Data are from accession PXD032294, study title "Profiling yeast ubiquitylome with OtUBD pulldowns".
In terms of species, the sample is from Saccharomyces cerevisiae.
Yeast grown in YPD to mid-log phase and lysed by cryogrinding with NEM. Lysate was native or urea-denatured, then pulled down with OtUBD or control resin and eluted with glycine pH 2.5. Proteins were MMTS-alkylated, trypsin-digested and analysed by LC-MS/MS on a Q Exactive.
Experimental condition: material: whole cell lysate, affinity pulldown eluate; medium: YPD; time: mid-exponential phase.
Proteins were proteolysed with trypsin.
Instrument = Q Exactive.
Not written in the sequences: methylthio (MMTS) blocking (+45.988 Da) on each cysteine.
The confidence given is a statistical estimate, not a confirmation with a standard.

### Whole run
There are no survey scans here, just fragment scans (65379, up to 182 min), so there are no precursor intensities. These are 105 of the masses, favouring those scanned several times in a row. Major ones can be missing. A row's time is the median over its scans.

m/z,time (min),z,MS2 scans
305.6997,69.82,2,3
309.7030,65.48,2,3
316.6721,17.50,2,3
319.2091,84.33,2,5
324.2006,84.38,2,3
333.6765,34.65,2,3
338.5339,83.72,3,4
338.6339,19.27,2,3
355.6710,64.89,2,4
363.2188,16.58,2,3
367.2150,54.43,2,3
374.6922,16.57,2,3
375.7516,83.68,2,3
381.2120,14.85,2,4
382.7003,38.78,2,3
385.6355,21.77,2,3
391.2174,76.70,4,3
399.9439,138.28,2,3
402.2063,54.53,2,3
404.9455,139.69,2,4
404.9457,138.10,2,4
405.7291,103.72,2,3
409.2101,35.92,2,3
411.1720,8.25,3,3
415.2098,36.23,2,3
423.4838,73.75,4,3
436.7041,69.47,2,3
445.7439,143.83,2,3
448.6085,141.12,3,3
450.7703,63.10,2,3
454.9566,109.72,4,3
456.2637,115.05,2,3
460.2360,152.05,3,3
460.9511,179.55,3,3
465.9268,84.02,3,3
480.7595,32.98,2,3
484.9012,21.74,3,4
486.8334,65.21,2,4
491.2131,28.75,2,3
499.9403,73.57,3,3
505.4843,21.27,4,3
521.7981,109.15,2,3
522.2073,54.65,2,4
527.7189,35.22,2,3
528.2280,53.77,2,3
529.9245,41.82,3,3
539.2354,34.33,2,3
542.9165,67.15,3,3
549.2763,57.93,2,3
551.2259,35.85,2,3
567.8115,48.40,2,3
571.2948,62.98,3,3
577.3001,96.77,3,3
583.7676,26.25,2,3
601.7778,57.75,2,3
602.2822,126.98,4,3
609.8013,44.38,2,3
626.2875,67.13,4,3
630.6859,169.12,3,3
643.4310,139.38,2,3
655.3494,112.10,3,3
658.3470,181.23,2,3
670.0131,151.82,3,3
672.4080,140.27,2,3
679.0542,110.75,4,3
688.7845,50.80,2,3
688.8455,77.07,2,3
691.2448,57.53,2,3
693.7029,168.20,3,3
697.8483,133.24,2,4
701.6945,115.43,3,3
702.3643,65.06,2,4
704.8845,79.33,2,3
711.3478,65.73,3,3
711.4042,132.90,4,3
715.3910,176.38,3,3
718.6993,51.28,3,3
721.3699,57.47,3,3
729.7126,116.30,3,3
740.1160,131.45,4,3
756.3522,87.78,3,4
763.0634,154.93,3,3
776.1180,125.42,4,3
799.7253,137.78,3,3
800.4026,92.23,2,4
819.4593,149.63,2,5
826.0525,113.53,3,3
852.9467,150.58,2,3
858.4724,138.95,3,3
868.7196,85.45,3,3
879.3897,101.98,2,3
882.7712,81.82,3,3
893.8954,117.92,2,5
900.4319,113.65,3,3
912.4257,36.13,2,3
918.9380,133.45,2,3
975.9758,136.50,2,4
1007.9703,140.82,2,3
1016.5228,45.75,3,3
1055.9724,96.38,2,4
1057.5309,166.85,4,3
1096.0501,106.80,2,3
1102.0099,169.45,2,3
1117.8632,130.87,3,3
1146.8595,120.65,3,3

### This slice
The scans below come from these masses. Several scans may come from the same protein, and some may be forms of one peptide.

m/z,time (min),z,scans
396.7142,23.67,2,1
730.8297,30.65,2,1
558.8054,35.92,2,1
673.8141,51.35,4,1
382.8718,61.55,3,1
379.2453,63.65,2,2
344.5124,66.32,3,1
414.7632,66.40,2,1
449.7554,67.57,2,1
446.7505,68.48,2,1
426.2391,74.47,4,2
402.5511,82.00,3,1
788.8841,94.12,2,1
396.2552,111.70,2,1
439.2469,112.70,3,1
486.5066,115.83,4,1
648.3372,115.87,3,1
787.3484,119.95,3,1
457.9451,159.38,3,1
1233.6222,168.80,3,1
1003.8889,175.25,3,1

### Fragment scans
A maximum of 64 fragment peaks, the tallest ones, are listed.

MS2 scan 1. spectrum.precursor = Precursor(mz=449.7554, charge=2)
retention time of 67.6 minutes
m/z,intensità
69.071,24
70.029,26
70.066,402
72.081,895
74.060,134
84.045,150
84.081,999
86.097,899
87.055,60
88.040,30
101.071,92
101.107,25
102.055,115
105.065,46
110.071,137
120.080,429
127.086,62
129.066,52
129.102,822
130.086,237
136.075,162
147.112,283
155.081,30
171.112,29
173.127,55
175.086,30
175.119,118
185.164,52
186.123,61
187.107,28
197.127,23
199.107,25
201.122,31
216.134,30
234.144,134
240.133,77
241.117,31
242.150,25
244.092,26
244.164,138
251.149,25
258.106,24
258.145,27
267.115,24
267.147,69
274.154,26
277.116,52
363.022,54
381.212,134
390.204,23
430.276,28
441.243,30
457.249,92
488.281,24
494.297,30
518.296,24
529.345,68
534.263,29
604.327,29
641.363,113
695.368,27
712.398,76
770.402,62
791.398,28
What each peak is:
y1 147.112
y2 234.144
y3 381.212
y4 494.297
y5 641.363
y6 770.402
b2 258.145
b4 518.296
y1-H2O 129.102
y1-NH3 130.086
y2-H2O 216.134
b2-H2O 240.133
b2-NH3 241.117
a1 101.107
parent-NH3++ 441.243
EFI internal 390.204
E-H2O immonium 84.045
K-NH3 immonium 84.081
L/I immonium 86.097
E immonium 102.055
F immonium 120.080
Peptide call: KEFIFSK
Probability correct: 0.99
Lower-ranked matches: none found

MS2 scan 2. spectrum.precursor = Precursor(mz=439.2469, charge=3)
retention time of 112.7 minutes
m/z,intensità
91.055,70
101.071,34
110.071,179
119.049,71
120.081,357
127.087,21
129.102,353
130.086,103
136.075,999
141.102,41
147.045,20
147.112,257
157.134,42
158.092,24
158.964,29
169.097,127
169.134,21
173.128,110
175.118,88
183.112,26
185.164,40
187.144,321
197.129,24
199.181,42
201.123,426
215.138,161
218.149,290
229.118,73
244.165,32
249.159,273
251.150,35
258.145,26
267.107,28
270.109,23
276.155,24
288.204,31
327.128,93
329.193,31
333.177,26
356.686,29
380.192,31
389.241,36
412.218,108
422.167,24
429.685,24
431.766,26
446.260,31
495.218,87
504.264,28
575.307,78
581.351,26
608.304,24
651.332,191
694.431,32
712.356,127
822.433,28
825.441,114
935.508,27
What each peak is:
y1 147.112
y2 218.149
y3 333.177
y4 446.260
y5 575.307
y6 712.356
y6++ 356.686
y7 825.441
y1-H2O 129.102
y1-NH3 130.086
y2-NH3 201.123
a2 249.159
LT-CO internal 187.144
LT-H2O internal 197.129
LT internal 215.138
ID internal 229.118
LH internal 251.150
HE internal 267.107
LHE internal 380.192
HEID internal 495.218
H immonium 110.071
Y immonium 136.075
Peptide call: YLTLLHEIDAK
Probability correct: 0.99
Lower-ranked matches: none found

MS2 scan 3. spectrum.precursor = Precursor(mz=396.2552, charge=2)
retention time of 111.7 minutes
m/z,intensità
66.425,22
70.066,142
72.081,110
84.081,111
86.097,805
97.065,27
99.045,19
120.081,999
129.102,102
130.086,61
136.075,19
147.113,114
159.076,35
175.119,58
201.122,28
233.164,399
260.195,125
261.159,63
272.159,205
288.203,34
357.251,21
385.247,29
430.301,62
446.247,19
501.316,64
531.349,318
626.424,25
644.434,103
What each peak is:
y1 147.113
y2 260.195
y4 430.301
y5 531.349
y6 644.434
b2 261.159
y1-H2O 129.102
y1-NH3 130.086
y6-H2O 626.424
a2 233.164
TG internal 159.076
LTG internal 272.159
LTGL internal 385.247
K-NH3 immonium 84.081
L/I immonium 86.097
F immonium 120.081
Peptide call: FLTGLLK
Probability correct: 0.99
Lower-ranked matches: none found

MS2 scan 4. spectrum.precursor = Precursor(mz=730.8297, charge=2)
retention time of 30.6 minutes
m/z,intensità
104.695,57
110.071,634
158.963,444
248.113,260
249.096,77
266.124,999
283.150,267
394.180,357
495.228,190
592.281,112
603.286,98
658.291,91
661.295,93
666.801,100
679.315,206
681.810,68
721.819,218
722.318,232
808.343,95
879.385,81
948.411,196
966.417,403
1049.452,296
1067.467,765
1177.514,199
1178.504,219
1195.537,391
What each peak is: no assignments
Peptide call: no confident match

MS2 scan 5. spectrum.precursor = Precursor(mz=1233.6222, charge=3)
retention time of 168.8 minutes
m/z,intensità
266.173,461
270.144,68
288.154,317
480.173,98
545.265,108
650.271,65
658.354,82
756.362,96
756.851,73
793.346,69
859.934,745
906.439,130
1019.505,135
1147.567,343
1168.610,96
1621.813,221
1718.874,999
What each peak is:
y5 545.265
y6 658.354
y10 1168.610
y14 1621.813
y15 1718.874
y15++ 859.934
b8 906.439
b9 1019.505
b10 1147.567
LSS-H2O internal 270.144
LSS internal 288.154
SNYD internal 480.173
Peptide call: IPGFTFQDLQSNYDLGLAPPLQDFYTVLSSSHK
Probability correct: 0.90
Lower-ranked matches: none found

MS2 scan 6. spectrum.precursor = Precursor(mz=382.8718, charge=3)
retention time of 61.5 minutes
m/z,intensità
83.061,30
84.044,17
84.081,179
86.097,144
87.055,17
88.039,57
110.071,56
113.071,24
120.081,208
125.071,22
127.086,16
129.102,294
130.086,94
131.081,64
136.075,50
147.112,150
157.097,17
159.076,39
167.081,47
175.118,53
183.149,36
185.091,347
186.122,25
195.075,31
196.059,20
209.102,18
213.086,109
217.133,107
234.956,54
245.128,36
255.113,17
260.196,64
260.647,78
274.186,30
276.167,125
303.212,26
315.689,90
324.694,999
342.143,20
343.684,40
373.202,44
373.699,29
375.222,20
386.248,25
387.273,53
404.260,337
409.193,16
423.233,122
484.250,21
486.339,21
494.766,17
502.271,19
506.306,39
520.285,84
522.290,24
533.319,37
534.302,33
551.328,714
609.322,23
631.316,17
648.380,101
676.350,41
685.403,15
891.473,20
What each peak is:
y1 147.112
y2 260.196
y3 409.193
y6 676.350
y8 891.473
y9++ 494.766
b2 159.076
y1-H2O 129.102
y1-NH3 130.086
a2 131.081
K-NH3 immonium 84.081
L/I immonium 86.097
Peptide call: ASPSKGPICLK
Probability correct: 0.90
Lower-ranked matches: none found

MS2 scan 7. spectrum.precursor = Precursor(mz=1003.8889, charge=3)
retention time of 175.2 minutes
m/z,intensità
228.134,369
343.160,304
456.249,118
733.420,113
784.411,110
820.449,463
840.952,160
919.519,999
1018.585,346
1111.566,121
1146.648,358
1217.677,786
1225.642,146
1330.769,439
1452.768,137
What each peak is:
y7 733.420
y8 820.449
y9 919.519
y10 1018.585
y11 1146.648
y12 1217.677
y13 1330.769
b2 228.134
b3 343.160
b4 456.249
b11 1225.642
b13 1452.768
Peptide call: NLDIPRPSFANLNNLIAQVVSSVTASLR
Probability correct: 0.90
Lower-ranked matches: none found

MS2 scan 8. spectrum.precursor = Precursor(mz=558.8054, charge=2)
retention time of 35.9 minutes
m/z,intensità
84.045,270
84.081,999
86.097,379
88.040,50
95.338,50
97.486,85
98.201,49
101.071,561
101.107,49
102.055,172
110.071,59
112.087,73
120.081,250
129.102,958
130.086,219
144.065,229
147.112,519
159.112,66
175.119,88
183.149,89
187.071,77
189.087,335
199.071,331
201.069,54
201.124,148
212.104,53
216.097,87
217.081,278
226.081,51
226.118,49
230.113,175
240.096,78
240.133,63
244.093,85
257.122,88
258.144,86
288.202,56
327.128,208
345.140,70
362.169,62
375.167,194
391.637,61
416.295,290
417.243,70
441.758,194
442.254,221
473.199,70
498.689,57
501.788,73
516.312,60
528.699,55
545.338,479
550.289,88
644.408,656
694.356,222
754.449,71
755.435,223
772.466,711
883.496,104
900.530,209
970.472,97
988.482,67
What each peak is:
y1 147.112
y3 416.295
y4 545.338
y5 644.408
y6 772.466
y7 900.530
b2 217.081
b3 345.140
b4 473.199
y1-H2O 129.102
y1-NH3 130.086
y6-H2O 754.449
y6-NH3 755.435
y7-NH3 883.496
y7-H2O++ 441.758
y7-NH3++ 442.254
b2-H2O 199.071
b3-H2O 327.128
a1 88.040
a2 189.087
parent-NH3++ 550.289
TQ-H2O internal 212.104
TQ internal 230.113
QQ internal 257.122
E-H2O immonium 84.045
K-NH3 immonium 84.081
L/I immonium 86.097
Q immonium 101.071
K immonium 101.107
E immonium 102.055
R-NH3 immonium 112.087
Peptide call: DTQQVELRK
Probability correct: 0.99
Lower-ranked matches: none found

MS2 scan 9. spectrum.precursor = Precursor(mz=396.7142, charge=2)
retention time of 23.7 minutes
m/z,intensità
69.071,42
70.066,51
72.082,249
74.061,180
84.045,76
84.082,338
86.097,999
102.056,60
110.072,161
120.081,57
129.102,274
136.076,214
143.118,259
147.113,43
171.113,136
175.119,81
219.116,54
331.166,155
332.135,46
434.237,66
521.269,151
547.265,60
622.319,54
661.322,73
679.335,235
What each peak is:
y1 175.119
y4 434.237
y5 521.269
y6 622.319
y7 679.335
b2 171.113
y7-H2O 661.322
y7-H2O++ 331.166
a2 143.118
T immonium 74.061
L/I immonium 86.097
Peptide call: IGTSTASR
Probability correct: 0.99
Lower-ranked matches: none found

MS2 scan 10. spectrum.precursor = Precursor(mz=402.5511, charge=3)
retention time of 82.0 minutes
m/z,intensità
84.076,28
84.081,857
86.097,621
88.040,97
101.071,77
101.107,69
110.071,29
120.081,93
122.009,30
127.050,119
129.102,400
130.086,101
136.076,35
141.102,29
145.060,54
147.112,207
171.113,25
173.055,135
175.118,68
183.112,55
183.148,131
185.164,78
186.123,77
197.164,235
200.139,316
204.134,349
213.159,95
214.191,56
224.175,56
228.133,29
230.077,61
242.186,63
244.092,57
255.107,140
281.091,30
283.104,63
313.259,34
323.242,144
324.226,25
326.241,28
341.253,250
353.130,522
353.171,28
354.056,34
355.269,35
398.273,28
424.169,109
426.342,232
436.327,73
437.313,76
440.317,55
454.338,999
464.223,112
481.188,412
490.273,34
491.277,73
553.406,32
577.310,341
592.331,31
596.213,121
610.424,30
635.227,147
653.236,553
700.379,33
What each peak is:
y1 147.112
y2 204.134
y3 353.130
y4 424.169
y5 481.188
y6 596.213
y7 653.236
b2 242.186
b3 341.253
b4 454.338
b5 553.406
b6 610.424
y1-H2O 129.102
y1-NH3 130.086
y2-H2O 186.123
y7-H2O 635.227
b2-H2O 224.175
b3-H2O 323.242
b3-NH3 324.226
b4-H2O 436.327
b4-NH3 437.313
a1 101.107
a2 214.191
a3 313.259
a4 426.342
GD-CO internal 145.060
GD internal 173.055
LV-CO internal 185.164
LV internal 213.159
GDG internal 230.077
DGA internal 244.092
LVI internal 326.241
K-NH3 immonium 84.081
L/I immonium 86.097
D immonium 88.040
Peptide call: KLVIVGDGACGK
Probability correct: 0.99
Lower-ranked matches: none found

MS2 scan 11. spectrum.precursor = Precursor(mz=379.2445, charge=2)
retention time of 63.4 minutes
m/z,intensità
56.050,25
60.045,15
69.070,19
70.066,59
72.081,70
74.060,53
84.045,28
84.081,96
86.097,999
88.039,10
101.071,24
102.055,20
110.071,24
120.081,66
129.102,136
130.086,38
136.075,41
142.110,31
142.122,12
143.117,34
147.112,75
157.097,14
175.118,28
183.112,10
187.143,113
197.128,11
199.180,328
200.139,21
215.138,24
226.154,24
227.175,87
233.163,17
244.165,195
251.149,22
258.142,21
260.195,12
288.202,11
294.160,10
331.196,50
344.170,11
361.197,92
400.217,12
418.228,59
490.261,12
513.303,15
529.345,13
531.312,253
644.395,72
What each peak is:
y1 147.112
y2 244.165
y3 331.196
y4 418.228
y5 531.312
y6 644.395
b2 227.175
y1-H2O 129.102
y1-NH3 130.086
y2-H2O 226.154
y4-H2O 400.217
y5-H2O 513.303
a2 199.180
S immonium 60.045
P immonium 70.066
K-NH3 immonium 84.081
L/I immonium 86.097
Peptide call: LLLSSPK
Probability correct: 0.99
Lower-ranked matches: none found

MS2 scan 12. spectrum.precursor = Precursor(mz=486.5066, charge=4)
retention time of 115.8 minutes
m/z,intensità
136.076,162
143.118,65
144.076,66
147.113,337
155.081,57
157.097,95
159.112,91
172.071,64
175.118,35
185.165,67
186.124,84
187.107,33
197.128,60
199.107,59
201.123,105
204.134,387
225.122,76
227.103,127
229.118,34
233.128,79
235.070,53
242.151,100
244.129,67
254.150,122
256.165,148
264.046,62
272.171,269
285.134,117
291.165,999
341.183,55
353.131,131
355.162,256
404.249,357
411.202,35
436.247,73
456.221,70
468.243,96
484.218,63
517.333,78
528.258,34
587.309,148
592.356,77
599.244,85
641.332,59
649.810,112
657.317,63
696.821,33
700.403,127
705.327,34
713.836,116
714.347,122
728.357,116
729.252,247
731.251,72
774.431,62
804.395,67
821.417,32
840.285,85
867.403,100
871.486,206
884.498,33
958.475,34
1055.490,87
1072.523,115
What each peak is:
y1 147.113
y2 204.134
y3 291.165
y4 404.249
y5 517.333
y7 774.431
y8 871.486
y8++ 436.247
b2 172.071
b9 1072.523
b11++ 649.810
b12++ 713.836
y2-H2O 186.124
y2-NH3 187.107
b9-NH3 1055.490
b12-NH3++ 705.327
a2 144.076
GP internal 155.081
PE-CO internal 199.107
IS internal 201.123
PE internal 227.103
DL internal 229.118
QL internal 242.151
KD internal 244.129
FH internal 285.134
PEQ internal 355.162
PEQL internal 468.243
Y immonium 136.076
Peptide call: NGPYKDLFHPEQLISGK
Probability correct: 0.99
Lower-ranked matches: none found

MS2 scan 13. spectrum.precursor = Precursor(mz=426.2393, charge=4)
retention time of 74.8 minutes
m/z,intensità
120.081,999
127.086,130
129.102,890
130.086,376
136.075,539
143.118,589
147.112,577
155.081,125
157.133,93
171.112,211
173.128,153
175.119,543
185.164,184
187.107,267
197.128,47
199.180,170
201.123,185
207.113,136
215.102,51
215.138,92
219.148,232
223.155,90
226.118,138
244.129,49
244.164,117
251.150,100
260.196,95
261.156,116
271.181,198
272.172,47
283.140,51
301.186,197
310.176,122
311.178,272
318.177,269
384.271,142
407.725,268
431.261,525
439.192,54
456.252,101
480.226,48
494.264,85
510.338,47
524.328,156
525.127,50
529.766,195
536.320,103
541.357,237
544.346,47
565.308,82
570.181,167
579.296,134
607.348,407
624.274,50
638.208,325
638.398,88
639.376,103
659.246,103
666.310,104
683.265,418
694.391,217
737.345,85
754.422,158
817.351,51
What each peak is:
y1 147.112
y2 261.156
y3 318.177
y4 431.261
y5 544.346
b7++ 407.725
b8++ 456.252
b9++ 529.766
b10++ 579.296
y1-H2O 129.102
y1-NH3 130.086
y2-NH3 244.129
Peptide call: IKDSDRVPM(ox)VLIGNK with an M+1 precursor
Probability correct: 0.99
Lower-ranked matches: none found

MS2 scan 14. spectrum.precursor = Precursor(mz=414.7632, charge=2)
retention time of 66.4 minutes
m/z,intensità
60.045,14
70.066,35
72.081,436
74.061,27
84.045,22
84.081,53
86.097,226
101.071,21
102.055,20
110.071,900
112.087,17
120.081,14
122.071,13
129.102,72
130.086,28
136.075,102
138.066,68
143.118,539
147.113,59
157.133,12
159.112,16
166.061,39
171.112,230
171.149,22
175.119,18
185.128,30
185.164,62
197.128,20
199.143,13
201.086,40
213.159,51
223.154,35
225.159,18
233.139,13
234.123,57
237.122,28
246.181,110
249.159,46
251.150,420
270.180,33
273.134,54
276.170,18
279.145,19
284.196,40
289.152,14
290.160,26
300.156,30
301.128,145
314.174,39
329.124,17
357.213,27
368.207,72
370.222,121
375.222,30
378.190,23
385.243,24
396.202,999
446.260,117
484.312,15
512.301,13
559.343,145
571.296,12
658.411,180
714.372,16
What each peak is:
y1 147.113
y2 246.181
y3 375.222
y4 446.260
y5 559.343
y6 658.411
b2 171.112
b3 270.180
y1-H2O 129.102
y1-NH3 130.086
y3-H2O 357.213
a2 143.118
VLA internal 284.196
AEV internal 300.156
V immonium 72.081
E-H2O immonium 84.045
K-NH3 immonium 84.081
L/I immonium 86.097
E immonium 102.055
Peptide call: AVVLAEVK
Probability correct: 0.99
Lower-ranked matches: none found

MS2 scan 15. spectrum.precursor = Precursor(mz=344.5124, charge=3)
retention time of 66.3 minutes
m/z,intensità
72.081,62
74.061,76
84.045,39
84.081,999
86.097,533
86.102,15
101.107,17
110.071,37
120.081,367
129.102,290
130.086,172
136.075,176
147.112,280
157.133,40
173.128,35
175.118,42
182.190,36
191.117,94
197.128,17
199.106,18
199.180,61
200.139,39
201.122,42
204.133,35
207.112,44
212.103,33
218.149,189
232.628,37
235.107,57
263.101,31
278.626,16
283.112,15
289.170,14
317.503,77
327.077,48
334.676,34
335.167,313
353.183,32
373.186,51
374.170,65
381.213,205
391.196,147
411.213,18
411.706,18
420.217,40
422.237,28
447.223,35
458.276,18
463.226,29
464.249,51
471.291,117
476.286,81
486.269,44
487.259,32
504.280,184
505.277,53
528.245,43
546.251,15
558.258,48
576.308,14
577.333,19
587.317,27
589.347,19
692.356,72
What each peak is:
y1 147.112
y1++ 74.061
y2 218.149
y3 381.213
y4 528.245
b3 391.196
b4 504.280
y1-H2O 129.102
y1-NH3 130.086
y2-H2O 200.139
y2-NH3 201.122
y4-CH4SO 464.249
y5-CH4SO 577.333
y6-CH4SO 692.356
b3-H2O 373.186
b3-NH3 374.170
b4-H2O 486.269
b4-NH3 487.259
b5-CH4SO 587.317
a1 101.107
a4 476.286
YA-CO internal 207.112
YA internal 235.107
FD internal 263.101
K-NH3 immonium 84.081
L/I immonium 86.097
F immonium 120.081
Y immonium 136.075
Peptide call: KFDLM(ox)YAK
Probability correct: 0.99
Lower-ranked matches: none found

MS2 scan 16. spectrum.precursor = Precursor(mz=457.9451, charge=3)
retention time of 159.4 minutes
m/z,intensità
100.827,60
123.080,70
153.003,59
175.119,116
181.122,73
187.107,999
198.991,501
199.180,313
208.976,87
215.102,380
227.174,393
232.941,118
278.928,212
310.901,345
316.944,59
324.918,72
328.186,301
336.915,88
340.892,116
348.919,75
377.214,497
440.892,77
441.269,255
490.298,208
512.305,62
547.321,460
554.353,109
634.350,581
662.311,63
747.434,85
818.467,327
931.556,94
What each peak is:
y1 175.119
y3 377.214
y4 490.298
y5 547.321
y6 634.350
y7 747.434
y8 818.467
y9 931.556
b2 215.102
b3 328.186
b4 441.269
b5 554.353
a2 187.107
LL-CO internal 199.180
LL internal 227.174
Peptide call: DVLLIALSGITTR
Probability correct: 0.99
Lower-ranked matches: none found

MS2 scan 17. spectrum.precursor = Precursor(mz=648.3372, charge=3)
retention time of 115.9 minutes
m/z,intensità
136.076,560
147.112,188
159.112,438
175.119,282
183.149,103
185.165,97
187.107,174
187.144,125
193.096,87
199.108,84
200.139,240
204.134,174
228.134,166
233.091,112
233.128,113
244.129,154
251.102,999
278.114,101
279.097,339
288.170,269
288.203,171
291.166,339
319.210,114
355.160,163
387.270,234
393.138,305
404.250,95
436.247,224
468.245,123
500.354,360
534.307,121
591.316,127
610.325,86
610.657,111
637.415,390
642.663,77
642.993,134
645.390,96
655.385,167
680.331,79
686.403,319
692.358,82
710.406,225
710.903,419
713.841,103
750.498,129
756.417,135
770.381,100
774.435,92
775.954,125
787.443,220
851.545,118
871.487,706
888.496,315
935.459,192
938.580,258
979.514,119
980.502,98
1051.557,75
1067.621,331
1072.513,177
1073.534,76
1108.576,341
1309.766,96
Same neutral mass as scan 12, in a different charge state and at about the same time. Recurring here: scan 12's b12++, y1, y2, y3, y4, y7, y8 and y8++.
What each peak is:
y1 147.112
y2 204.134
y3 291.166
y4 404.250
y6 645.390
y7 774.435
y8 871.487
y8++ 436.247
y13++ 756.417
y15+++ 591.316
y16+++ 610.325
b8 935.459
b9 1072.513
b12++ 713.841
b13++ 770.381
y2-NH3 187.107
parent-NH3+++ 642.663
PEQ internal 355.160
PEQL internal 468.245
Y immonium 136.076
y16+++ isotope 610.657
parent-NH3+++ isotope 642.993
Peptide call: NGPYKDLFHPEQLISGK
Probability correct: 0.99
Lower-ranked matches: none found

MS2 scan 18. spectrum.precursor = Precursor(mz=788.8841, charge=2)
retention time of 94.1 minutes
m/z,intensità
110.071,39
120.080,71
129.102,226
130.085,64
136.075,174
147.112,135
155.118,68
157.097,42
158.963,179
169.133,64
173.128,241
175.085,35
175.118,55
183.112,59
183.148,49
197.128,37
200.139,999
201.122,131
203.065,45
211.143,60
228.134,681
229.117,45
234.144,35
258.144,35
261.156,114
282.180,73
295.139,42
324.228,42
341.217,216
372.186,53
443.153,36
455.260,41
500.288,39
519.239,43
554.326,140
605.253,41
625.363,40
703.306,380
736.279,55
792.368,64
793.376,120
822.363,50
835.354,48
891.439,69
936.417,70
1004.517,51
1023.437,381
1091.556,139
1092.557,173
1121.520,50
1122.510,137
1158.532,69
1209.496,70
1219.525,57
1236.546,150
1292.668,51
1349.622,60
What each peak is:
y1 147.112
y2 261.156
y4 519.239
y6 822.363
y9 1023.437
y10 1122.510
y11 1236.546
y12 1349.622
b2 228.134
b3 341.217
b4 455.260
b5 554.326
y1-H2O 129.102
y1-NH3 130.085
y3-H2O 372.186
y5-H2O 703.306
y11-NH3 1219.525
a2 200.139
Peptide call: NILNVSGGTW(ox)EENK
Probability correct: 0.75
Lower-ranked matches: anything else (0.25)

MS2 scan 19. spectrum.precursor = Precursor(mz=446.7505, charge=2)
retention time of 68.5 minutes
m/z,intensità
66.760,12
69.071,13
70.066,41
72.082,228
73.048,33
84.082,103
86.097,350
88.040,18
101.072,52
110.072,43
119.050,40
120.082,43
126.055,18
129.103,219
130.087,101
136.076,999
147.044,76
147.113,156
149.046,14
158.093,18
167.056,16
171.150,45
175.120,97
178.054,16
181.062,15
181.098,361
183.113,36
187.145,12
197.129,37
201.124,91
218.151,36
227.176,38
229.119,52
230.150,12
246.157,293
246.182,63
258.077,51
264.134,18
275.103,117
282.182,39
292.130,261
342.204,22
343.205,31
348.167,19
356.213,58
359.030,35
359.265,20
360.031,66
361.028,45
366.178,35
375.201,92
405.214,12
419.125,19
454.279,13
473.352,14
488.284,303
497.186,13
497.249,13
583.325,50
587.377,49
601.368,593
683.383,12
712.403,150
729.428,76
What each peak is:
y1 175.120
y2 246.157
y3 375.201
y4 488.284
y5 601.368
y6 729.428
b2 292.130
b3 405.214
y1-NH3 158.093
y6-NH3 712.403
y6-H2O++ 356.213
b2-NH3 275.103
a2 264.134
IL internal 227.176
L/I immonium 86.097
Q immonium 101.072
Y immonium 136.076
Peptide call: YQILEAR
Probability correct: 0.90
Lower-ranked matches: none found

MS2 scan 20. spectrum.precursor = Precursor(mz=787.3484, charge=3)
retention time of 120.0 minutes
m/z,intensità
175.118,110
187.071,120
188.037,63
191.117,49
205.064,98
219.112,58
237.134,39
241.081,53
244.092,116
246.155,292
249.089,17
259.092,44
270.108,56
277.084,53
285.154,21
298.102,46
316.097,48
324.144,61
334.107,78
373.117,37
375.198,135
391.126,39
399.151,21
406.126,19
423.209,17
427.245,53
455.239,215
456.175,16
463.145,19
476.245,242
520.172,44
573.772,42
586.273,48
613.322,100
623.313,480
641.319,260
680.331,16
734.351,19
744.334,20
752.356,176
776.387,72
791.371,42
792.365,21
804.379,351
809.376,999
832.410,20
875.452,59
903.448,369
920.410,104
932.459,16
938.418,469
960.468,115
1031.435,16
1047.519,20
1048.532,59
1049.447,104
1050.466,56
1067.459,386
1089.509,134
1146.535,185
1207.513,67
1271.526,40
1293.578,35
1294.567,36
What each peak is:
y1 175.118
y2 246.155
y3 375.198
y4 476.245
y5 623.313
y6 752.356
y7 809.376
y8 938.418
y9 1067.459
y11 1271.526
b2 219.112
b4 455.239
b5 641.319
b6 804.379
b7 903.448
b8 960.468
b9 1089.509
b10 1146.535
b10++ 573.772
b11 1293.578
y6-H2O 734.351
y7-H2O 791.371
y8-H2O 920.410
y9-H2O 1049.447
y11-CH4SO 1207.513
a2 191.117
a4 427.245
a5 613.322
a6 776.387
a7 875.452
GE internal 187.071
GM(ox) internal 205.064
VH internal 237.134
EE-H2O internal 241.081
GEG internal 244.092
M(ox)E-CO internal 249.089
EE internal 259.092
M(ox)E internal 277.084
EGM(ox)-H2O internal 316.097
HW internal 324.144
EGM(ox) internal 334.107
GEGM(ox) internal 391.126
M(ox)EE internal 406.126
VHW internal 423.209
EGM(ox)E internal 463.145
VHWY internal 586.273
Peptide call: AFVHWYVGEGM(ox)EEGEFTEAR
Probability correct: 0.99
Lower-ranked matches: none found

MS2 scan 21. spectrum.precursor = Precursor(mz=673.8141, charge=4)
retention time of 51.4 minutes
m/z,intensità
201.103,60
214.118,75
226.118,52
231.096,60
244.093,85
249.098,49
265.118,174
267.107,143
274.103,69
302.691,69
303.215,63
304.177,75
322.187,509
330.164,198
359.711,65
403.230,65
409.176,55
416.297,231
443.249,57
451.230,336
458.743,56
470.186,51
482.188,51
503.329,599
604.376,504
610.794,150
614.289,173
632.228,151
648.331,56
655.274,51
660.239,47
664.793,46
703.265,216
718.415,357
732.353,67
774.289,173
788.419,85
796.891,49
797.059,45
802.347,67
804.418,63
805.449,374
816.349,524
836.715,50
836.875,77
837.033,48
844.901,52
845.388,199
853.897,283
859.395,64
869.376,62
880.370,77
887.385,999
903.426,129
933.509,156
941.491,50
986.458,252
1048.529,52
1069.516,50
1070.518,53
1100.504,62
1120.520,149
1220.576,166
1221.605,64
What each peak is:
y2 303.215
y3 416.297
y4 503.329
y5 604.376
y5++ 302.691
y6 718.415
y6++ 359.711
y7 805.449
y7++ 403.230
y8 933.509
y9 1048.529
y11 1220.576
y11++ 610.794
y13++ 732.353
y15++ 853.897
y16++ 903.426
y22+++ 836.715
b3 322.187
b4 451.230
b4++ 226.118
b5 614.289
b7 816.349
b8 887.385
b9 986.458
b10 1100.504
b16++ 880.370
y7-NH3 788.419
y8-NH3++ 458.743
y15-H2O++ 844.901
y15-NH3++ 845.388
b3-H2O 304.177
b8-H2O 869.376
a8 859.395
VN internal 214.118
NE internal 244.093
HE-H2O internal 249.098
HE internal 267.107
SDA internal 274.103
Peptide call: ALHEYSDAVNEDKGDDQSNTSLKR
Probability correct: 0.99
Lower-ranked matches: none found

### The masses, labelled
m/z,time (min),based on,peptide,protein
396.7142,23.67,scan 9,IGTSTASR,PHO23
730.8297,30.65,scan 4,unassigned,-
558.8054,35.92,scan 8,DTQQVELRK,SRP1
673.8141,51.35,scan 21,ALHEYSDAVNEDKGDDQSNTSLKR,SND1
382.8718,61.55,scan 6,ASPSKGPICLK,TRP3
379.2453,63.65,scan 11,LLLSSPK,SRP1
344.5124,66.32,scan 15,KFDLM(ox)YAK,TUB1 (or a close relative)
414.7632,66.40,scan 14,AVVLAEVK,TRP3
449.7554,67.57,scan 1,KEFIFSK,TRP3
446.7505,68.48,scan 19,YQILEAR,TRP3
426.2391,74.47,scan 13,IKDSDRVPM(ox)VLIGNK with an M+1 precursor,RSR1
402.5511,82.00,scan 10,KLVIVGDGACGK,RHO1
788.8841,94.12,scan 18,NILNVSGGTW(ox)EENK (uncertain),"TRP3, if the peptide is right"
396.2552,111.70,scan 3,FLTGLLK,ARP6
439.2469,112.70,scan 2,YLTLLHEIDAK,PHO23
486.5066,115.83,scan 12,NGPYKDLFHPEQLISGK,TUB1
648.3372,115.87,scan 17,NGPYKDLFHPEQLISGK,TUB1
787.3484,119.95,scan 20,AFVHWYVGEGM(ox)EEGEFTEAR,TUB1 (or a close relative)
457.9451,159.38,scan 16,DVLLIALSGITTR,TRP3
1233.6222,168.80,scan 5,IPGFTFQDLQSNYDLGLAPPLQDFYTVLSSSHK,TRP3
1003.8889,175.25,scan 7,NLDIPRPSFANLNNLIAQVVSSVTASLR,TUB1

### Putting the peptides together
- Scans 1, 5, 6, 14, 16 and 19: 6 peptides of Multifunctional tryptophan biosynthesis protein (TRP3, P00937). These scans cover residues 234-266, 268-275, 277-287, 343-356 and 437-449 of its 484 residues. Scan 18 may belong here too.
- Scans 2 and 9: 2 peptides of Transcriptional regulatory protein PHO23 (PHO23, P50947). These scans cover residues 28-38 and 249-256 of its 330 residues.
- Scans 7, 12, 15, 17 and 20: 4 peptides of Tubulin alpha-1 chain (TUB1, P09733). These scans cover residues 81-97, 217-244, 395-402 and 404-423 of its 447 residues. 2 of the peptides could also come from a close relative.
- Scans 8 and 11: 2 peptides of Importin subunit alpha (SRP1, Q02821). These scans cover residues 37-45 and 348-354 of its 542 residues.